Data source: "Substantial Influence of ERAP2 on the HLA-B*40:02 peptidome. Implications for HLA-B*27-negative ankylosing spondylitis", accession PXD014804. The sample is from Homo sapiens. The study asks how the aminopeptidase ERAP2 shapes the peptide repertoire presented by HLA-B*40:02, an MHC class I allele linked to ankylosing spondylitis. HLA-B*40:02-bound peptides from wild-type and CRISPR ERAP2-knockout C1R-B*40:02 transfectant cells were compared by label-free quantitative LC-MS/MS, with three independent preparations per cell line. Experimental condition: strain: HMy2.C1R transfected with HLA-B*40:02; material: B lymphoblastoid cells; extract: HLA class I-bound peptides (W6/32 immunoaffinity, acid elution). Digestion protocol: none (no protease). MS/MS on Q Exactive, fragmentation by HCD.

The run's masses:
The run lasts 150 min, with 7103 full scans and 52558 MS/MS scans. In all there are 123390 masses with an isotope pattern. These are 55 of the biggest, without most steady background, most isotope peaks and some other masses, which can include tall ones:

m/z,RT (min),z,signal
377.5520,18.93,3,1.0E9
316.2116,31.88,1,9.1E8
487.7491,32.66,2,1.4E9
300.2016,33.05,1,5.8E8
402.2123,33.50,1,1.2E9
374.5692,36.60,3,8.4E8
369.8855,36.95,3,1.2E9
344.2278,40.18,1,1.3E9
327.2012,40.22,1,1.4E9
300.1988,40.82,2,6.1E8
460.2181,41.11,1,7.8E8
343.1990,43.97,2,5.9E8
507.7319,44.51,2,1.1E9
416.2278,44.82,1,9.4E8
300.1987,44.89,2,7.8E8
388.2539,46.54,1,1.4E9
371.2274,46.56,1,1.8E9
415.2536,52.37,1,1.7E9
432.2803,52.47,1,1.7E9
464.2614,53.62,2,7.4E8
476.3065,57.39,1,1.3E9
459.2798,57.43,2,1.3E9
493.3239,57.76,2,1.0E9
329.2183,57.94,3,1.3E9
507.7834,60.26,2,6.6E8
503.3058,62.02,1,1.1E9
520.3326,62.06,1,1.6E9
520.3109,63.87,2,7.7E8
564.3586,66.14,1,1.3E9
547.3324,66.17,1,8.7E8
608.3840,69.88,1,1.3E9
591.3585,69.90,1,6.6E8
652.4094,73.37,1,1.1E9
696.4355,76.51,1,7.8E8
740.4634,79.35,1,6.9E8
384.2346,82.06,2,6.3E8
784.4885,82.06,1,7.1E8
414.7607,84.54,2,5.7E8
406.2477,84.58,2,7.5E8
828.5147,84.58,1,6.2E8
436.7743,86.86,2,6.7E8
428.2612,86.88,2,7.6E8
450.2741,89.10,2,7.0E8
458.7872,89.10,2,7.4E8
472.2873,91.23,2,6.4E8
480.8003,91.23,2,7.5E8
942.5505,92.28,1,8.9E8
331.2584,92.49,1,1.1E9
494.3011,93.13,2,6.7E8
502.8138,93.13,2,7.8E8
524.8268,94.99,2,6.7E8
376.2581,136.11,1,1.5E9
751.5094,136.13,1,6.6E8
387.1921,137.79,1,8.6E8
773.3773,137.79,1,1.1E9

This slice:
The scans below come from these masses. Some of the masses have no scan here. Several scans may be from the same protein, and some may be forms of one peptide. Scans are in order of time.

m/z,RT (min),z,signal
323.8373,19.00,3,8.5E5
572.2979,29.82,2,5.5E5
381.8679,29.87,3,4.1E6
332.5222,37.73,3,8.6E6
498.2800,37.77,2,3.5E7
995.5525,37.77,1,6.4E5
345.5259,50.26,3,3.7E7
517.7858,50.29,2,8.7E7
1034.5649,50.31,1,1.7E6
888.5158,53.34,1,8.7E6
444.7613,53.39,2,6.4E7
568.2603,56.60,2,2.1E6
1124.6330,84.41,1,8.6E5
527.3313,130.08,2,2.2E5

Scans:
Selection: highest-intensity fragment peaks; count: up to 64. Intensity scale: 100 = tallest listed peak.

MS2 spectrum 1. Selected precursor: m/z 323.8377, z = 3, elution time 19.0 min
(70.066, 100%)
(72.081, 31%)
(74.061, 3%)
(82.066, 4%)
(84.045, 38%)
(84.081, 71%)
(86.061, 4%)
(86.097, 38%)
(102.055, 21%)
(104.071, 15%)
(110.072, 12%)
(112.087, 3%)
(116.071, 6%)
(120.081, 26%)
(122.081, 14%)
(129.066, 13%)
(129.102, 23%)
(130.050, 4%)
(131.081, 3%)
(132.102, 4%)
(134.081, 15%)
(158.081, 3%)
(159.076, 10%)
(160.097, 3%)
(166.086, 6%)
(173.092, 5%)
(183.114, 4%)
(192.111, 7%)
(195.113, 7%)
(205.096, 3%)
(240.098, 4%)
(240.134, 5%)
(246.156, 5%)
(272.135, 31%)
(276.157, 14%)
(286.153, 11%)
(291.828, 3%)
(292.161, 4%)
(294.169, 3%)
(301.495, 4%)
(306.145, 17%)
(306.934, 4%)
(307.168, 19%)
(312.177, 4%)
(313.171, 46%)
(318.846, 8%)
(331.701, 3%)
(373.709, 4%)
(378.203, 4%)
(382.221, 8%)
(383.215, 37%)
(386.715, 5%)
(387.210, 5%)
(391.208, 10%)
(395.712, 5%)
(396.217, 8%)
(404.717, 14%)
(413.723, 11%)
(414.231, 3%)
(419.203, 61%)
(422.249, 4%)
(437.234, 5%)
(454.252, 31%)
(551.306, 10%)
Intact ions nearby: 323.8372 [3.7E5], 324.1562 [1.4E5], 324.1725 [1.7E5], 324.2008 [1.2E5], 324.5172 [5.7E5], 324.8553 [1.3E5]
Plausible peptides:
1. RDFPAHRA (0.99)
Protein: Kelch-like protein 21 (KLHL21, Q9UJP4)
Fragment matches: imm. P 70.07 | imm. H 110.07 | imm. R-NH3 112.09 | imm. F 120.08 | y3++ 192.11 | y2 246.16 | b2 272.14 | y5++ 276.16 | y3 383.22 | a3 391.21 | b3 419.20 | y4 454.25 | y5 551.31

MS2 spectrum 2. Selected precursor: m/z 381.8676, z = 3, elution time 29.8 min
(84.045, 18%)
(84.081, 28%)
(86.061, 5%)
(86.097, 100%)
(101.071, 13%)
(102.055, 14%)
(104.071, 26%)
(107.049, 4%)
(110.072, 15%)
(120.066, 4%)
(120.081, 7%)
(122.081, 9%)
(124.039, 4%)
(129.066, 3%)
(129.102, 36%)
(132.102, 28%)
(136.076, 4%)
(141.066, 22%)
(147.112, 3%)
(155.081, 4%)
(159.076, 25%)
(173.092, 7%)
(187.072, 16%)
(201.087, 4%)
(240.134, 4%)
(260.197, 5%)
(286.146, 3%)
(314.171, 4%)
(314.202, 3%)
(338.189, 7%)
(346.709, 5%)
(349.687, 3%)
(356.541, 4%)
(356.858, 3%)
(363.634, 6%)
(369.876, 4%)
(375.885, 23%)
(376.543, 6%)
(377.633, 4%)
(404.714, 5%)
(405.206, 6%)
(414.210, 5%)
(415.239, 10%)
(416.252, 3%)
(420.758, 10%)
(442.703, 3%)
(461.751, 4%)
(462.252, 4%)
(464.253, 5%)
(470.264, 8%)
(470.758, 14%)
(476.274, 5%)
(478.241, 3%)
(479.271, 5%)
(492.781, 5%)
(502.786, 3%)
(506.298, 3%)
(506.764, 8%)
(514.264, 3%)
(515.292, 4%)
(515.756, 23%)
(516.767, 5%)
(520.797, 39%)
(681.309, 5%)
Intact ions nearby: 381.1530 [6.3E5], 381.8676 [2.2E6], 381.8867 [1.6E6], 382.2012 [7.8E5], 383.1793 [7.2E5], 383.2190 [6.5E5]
Plausible peptides:
1. GEQHRFEKL (0.98)
Protein: Formin-like protein 1 (FMNL1, O95466)
Fragment matches: imm. E-H2O 84.05 | imm. K-NH3 84.08 | imm. L/I 86.10 | imm. Q 101.07 | imm. E 102.06 | imm. H 110.07 | imm. F 120.08 | y1 132.10 | a2 159.08 | b2 187.07 | y2 260.20 | y5++ 346.71 | y6++ 415.24 | b7++ 442.70 | y7-H2O++ 470.26 | y7-NH3++ 470.76 | y7++ 479.27

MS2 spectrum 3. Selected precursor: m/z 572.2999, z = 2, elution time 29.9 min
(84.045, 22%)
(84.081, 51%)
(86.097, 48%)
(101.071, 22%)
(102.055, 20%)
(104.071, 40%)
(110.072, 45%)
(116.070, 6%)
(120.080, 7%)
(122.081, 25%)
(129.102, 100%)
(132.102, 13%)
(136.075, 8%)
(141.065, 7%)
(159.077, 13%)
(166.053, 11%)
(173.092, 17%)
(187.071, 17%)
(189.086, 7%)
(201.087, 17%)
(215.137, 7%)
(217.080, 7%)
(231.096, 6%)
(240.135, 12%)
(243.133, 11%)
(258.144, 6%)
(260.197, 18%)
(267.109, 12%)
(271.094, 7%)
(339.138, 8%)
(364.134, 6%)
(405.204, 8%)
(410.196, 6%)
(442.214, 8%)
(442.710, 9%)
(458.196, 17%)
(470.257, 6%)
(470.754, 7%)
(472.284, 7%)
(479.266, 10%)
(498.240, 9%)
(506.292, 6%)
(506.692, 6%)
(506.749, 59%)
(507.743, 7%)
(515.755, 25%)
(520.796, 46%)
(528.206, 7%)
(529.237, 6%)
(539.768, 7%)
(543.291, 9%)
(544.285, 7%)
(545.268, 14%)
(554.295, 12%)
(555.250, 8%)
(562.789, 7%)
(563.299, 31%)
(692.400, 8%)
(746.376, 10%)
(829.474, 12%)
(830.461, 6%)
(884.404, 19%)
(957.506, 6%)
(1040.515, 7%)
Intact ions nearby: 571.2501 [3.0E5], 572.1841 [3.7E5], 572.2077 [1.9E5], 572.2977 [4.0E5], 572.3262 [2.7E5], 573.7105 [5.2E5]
Same neutral mass as scan 2, at another charge and at about the same time. Shared peaks include scan 2's b2, b7++, y1, y2 and y7++.
Plausible peptides:
1. GEQHRFEKL (0.98)
Protein: Formin-like protein 1 (FMNL1, O95466)
Fragment matches: imm. E-H2O 84.05 | imm. K-NH3 84.08 | imm. L/I 86.10 | imm. Q 101.07 | imm. E 102.06 | imm. H 110.07 | imm. F 120.08 | y1 132.10 | a2 159.08 | b2 187.07 | y2 260.20 | b7++ 442.71 | y7-H2O++ 470.26 | y7-NH3++ 470.75 | y7++ 479.27 | b8-NH3++ 498.24 | b8++ 506.75 | prec-H2O++ 563.30 | y5 692.40 | y6 829.47 | b7 884.40

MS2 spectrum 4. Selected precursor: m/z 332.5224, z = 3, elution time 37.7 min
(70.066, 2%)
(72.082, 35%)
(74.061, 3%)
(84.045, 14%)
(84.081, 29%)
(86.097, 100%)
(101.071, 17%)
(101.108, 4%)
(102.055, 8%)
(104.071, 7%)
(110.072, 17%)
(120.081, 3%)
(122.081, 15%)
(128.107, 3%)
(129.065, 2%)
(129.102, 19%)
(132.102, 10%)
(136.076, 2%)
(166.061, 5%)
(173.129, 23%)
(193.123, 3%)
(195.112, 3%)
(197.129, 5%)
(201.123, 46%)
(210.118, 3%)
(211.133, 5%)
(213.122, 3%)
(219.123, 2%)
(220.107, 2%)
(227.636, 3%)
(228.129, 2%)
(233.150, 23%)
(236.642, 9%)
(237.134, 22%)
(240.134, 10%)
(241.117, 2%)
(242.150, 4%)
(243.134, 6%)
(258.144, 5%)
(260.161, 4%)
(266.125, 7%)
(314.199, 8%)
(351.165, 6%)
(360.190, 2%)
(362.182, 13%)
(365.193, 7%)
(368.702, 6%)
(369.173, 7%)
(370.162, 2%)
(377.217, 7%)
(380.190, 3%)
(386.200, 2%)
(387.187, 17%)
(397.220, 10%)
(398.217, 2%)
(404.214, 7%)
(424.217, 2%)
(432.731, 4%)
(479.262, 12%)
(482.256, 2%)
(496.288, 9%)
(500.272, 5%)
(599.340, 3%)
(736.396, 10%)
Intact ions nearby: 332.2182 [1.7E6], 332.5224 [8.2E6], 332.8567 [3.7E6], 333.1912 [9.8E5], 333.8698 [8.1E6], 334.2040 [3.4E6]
Plausible peptides:
1. KEEIVHQL (0.99)
Protein: Adenylate kinase isoenzyme 6 (AK6, Q9Y3D8)
Fragment matches: imm. V 72.08 | imm. E-H2O 84.05 | imm. K-NH3 84.08 | imm. L/I 86.10 | imm. Q 101.07 | a1 101.11 | imm. E 102.06 | imm. H 110.07 | y1 132.10 | int. VH 237.13 | b2-H2O 240.13 | b2-NH3 241.12 | y2-H2O 242.15 | y2-NH3 243.13 | b2 258.14 | y2 260.16 | int. HQ 266.13 | b6-NH3++ 360.19 | int. VHQ 365.19 | b6++ 368.70 | b3-H2O 369.17 | b3-NH3 370.16 | y3-NH3 380.19 | b3 387.19 | y3 397.22 | b7-NH3++ 424.22 | b7++ 432.73 | y4-NH3 479.26 | b4-H2O 482.26 | y4 496.29 | b4 500.27 | b5 599.34 | b6 736.40

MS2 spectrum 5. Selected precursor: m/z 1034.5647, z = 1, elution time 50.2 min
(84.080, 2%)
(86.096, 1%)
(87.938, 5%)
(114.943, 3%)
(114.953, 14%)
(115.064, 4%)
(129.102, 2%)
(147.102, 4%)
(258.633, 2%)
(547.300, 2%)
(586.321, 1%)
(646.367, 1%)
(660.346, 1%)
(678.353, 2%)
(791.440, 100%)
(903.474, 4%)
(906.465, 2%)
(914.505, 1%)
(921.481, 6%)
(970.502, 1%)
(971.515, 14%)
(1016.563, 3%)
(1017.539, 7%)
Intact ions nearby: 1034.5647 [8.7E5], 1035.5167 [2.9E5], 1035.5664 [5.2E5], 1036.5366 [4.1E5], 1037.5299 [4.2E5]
Plausible peptides:
1. KDFRVQEL (0.99)
Protein: Nuclear transcription factor Y subunit gamma (NFYC, Q13952)
Fragment matches: imm. K-NH3 84.08 | imm. L/I 86.10 | b4 547.30 | b5 646.37 | y6 791.44 | b7 903.47 | y7 906.47 | prec-H2O 1016.56 | prec-NH3 1017.54

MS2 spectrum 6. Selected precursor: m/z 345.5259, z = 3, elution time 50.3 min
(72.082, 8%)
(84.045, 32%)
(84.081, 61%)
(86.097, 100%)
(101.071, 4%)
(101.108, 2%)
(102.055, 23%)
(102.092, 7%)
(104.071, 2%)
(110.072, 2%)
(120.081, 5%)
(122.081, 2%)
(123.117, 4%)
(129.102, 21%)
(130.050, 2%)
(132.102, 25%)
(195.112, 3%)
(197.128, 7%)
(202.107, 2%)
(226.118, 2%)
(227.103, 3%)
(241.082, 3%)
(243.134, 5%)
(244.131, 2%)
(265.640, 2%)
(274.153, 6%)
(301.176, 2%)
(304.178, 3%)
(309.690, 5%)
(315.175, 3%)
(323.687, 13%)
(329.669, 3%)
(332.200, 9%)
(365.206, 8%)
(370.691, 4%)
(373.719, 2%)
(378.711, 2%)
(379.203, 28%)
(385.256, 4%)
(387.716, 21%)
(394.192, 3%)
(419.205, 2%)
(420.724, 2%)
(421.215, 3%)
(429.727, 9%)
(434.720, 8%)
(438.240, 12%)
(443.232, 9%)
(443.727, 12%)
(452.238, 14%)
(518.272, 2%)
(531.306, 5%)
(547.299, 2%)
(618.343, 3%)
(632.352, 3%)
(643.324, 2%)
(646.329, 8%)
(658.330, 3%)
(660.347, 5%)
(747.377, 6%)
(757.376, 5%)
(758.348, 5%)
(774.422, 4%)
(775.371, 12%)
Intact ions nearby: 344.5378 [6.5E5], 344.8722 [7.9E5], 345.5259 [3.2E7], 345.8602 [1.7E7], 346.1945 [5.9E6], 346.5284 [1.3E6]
Plausible peptides:
1. KDFRVQEL (0.95)
Protein: Nuclear transcription factor Y subunit gamma (NFYC, Q13952)
Fragment matches: imm. V 72.08 | imm. E-H2O 84.05 | imm. K-NH3 84.08 | imm. L/I 86.10 | imm. Q 101.07 | a1 101.11 | imm. E 102.06 | imm. F 120.08 | y1 132.10 | b2-H2O 226.12 | b2-NH3 227.10 | y2-H2O 243.13 | b2 244.13 | b4-NH3++ 265.64 | b4++ 274.15 | int. FR 304.18 | b5-NH3++ 315.18 | b5++ 323.69 | b6-H2O++ 378.71 | b6-NH3++ 379.20 | b6++ 387.72 | int. DFR 419.21 | b7-H2O++ 443.23 | b7-NH3++ 443.73 | b7++ 452.24 | int. DFRV 518.27 | int. FRVQ 531.31 | b4 547.30 | b6 774.42

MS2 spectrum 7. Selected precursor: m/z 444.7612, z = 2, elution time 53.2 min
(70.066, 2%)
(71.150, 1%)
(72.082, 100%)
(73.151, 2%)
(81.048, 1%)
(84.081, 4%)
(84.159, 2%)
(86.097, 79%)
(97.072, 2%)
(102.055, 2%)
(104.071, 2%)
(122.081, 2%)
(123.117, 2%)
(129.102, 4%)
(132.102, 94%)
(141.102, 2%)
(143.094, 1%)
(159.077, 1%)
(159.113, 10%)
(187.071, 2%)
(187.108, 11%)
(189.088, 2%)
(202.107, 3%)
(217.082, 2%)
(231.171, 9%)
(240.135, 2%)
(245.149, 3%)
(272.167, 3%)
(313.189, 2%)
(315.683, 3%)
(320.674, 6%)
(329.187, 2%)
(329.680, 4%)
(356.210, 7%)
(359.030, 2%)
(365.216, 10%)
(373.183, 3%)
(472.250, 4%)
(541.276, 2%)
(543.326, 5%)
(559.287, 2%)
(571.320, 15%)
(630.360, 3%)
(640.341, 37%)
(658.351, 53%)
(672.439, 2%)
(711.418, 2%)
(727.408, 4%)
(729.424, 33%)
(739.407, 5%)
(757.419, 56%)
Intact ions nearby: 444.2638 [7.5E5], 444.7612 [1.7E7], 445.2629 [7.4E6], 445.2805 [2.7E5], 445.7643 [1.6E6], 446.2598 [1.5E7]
Plausible peptides:
1. SERVVSVL (0.99)
Protein: Succinate dehydrogenase [ubiquinone] cytochrome b small subunit, mitochondrial (SDHD, O14521)
Fragment matches: imm. V 72.08 | imm. L/I 86.10 | imm. E 102.06 | y1 132.10 | int. VS-CO 159.11 | int. VS 187.11 | a2 189.09 | b2 217.08 | y2 231.17 | b6-H2O++ 320.67 | b6++ 329.68 | b3 373.18 | b4 472.25 | a5 543.33 | b5 571.32 | a6 630.36 | b6-H2O 640.34 | b6 658.35 | y6 672.44 | a7 729.42 | b7-H2O 739.41 | b7 757.42

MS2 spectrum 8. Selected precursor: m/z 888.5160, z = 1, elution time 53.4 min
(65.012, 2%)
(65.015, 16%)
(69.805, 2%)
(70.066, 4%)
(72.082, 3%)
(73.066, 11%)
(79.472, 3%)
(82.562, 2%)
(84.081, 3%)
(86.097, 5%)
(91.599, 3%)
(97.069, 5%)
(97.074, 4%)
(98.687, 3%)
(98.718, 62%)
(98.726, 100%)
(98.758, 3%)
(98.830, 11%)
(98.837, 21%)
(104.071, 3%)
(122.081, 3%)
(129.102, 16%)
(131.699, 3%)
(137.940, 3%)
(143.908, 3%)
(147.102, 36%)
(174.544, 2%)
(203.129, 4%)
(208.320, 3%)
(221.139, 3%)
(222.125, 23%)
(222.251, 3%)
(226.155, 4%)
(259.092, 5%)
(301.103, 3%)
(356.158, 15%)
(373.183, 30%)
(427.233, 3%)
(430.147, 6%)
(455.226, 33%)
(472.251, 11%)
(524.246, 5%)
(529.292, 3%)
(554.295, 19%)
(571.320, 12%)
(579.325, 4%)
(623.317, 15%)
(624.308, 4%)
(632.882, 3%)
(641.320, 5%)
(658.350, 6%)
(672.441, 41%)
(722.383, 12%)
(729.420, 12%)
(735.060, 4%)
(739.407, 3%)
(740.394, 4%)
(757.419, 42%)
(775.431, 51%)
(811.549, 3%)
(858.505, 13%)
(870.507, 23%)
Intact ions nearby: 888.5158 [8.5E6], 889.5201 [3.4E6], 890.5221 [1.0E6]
The same neutral mass as scan 7, in a different charge state and at about the same time. Recurring here: that scan's b3, b4, b5, b6, b7 and y6.
Plausible peptides:
1. SERVVSVL (0.98)
Protein: Succinate dehydrogenase [ubiquinone] cytochrome b small subunit, mitochondrial (SDHD, O14521)
Fragment matches: imm. V 72.08 | imm. L/I 86.10 | b3 373.18 | b4-NH3 455.23 | b4 472.25 | b5-NH3 554.30 | b5 571.32 | b6-NH3 641.32 | b6 658.35 | y6 672.44 | a7 729.42 | b7-H2O 739.41 | b7-NH3 740.39 | b7 757.42 | prec-H2O 870.51

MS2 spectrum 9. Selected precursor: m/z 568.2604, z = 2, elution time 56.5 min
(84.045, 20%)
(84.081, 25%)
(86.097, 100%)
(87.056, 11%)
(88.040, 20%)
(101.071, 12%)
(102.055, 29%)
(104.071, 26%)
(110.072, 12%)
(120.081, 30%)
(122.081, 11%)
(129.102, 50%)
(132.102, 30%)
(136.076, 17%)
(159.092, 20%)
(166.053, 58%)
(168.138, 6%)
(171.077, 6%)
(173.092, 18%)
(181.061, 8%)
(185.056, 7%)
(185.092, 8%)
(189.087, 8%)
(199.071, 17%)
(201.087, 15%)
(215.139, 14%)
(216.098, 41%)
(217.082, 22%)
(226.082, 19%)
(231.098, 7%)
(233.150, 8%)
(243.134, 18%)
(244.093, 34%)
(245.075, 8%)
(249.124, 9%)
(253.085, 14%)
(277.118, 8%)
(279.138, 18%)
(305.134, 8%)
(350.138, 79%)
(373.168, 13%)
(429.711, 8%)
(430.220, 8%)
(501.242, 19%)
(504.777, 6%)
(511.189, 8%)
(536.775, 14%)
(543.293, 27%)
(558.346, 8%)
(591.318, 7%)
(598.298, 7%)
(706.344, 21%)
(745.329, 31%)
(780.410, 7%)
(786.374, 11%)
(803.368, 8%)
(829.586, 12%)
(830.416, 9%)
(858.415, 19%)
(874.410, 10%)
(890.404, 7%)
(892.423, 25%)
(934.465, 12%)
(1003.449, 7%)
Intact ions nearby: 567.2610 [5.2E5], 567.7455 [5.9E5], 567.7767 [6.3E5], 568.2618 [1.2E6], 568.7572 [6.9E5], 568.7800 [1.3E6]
Plausible peptides:
1. NEWDKIPSM(+15.99) (0.99)
Protein: Kelch-like protein 21 (KLHL21, Q9UJP4)
Fragment matches: imm. E-H2O 84.05 | imm. K-NH3 84.08 | imm. L/I 86.10 | a1 87.06 | imm. D 88.04 | imm. E 102.06 | imm. W 159.09 | y1 166.05 | y2-CH4SO 189.09 | a2 216.10 | b2-H2O 226.08 | b2 244.09 | y2 253.09 | y3 350.14 | int. WDKI 543.29 | y5 591.32 | y6 706.34 | b6 786.37 | y7-H2O 874.41 | y7 892.42 | y8-H2O 1003.45

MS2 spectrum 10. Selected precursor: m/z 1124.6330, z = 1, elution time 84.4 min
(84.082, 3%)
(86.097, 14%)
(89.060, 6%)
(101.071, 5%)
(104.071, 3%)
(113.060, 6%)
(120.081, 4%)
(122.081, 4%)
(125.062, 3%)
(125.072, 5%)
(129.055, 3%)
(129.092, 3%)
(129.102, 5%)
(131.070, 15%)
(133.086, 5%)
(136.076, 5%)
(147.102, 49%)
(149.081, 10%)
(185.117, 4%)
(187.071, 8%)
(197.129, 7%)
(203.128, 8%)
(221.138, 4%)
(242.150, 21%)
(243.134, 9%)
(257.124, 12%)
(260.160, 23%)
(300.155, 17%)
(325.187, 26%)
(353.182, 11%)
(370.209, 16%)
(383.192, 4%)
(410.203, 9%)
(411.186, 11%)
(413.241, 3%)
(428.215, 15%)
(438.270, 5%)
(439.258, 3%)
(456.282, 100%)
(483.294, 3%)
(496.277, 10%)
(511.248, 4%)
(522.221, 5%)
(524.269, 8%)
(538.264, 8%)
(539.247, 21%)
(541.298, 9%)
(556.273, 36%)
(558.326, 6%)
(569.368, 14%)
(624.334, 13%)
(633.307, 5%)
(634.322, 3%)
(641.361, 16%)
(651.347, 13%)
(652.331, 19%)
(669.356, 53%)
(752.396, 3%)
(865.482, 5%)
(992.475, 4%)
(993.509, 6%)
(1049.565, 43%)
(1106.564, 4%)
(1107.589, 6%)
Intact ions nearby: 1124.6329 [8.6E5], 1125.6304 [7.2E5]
Plausible peptides:
1. GEIQQIPVQL (0.99)
Protein: Nuclear transcription factor Y subunit gamma (NFYC, Q13952)
Fragment matches: imm. L/I 86.10 | imm. Q 101.07 | b2 187.07 | int. PV 197.13 | y2-H2O 242.15 | int. EI 243.13 | int. QQ 257.12 | y2 260.16 | b3 300.16 | int. PVQ 325.19 | int. IQQ 370.21 | b4 428.22 | y4-H2O 438.27 | y4 456.28 | int. IQQI 483.29 | b5-H2O 538.26 | b5-NH3 539.25 | b5 556.27 | y5 569.37 | a6 641.36 | b6-H2O 651.35 | b6-NH3 652.33 | b6 669.36 | b8 865.48

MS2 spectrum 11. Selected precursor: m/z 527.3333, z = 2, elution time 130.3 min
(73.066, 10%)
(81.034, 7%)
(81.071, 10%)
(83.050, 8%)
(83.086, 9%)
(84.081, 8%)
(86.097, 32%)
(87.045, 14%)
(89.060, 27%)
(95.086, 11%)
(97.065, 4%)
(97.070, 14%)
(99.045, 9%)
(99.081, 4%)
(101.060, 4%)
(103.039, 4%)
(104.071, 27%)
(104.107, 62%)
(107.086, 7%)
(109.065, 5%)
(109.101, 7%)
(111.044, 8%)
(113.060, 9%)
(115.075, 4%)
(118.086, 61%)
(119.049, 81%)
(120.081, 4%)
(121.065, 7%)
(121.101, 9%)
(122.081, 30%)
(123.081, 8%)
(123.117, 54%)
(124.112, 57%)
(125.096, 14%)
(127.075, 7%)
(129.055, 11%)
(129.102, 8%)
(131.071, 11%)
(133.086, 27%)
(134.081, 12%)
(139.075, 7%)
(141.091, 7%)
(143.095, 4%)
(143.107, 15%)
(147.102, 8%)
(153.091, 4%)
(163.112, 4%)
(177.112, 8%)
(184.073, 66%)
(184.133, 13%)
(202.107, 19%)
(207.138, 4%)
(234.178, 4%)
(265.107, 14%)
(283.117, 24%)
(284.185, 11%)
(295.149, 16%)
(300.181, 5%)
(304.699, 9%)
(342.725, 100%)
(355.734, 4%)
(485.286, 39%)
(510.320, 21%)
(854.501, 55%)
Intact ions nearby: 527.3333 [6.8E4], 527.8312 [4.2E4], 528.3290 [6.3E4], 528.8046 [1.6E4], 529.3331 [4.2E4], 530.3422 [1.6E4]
Plausible peptides: no confident match

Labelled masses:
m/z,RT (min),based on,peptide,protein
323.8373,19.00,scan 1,RDFPAHRA,KLHL21
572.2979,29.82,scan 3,GEQHRFEKL,FMNL1
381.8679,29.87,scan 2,GEQHRFEKL,FMNL1
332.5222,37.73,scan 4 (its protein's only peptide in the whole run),KEEIVHQL,AK6 (rests on one peptide)
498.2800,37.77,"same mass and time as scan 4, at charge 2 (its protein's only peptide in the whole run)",KEEIVHQL,AK6 (rests on one peptide)
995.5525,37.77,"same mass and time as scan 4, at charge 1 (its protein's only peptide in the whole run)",KEEIVHQL,AK6 (rests on one peptide)
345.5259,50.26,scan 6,KDFRVQEL,NFYC
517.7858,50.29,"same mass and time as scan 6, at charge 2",KDFRVQEL,NFYC
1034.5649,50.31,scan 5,KDFRVQEL,NFYC
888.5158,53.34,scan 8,SERVVSVL,SDHD
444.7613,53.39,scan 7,SERVVSVL,SDHD
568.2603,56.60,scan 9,NEWDKIPSM(+15.99),KLHL21
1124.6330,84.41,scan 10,GEIQQIPVQL,NFYC
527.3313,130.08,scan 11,unknown,-

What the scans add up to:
- Scans 1 and 9: 2 peptides of Kelch-like protein 21 (KLHL21, Q9UJP4). These scans cover residues 45-52 and 490-498 of its 597 residues.
- Scans 5, 6 and 10: 2 peptides of Nuclear transcription factor Y subunit gamma (NFYC, Q13952). These scans cover residues 36-43 and 234-243 of its 458 residues.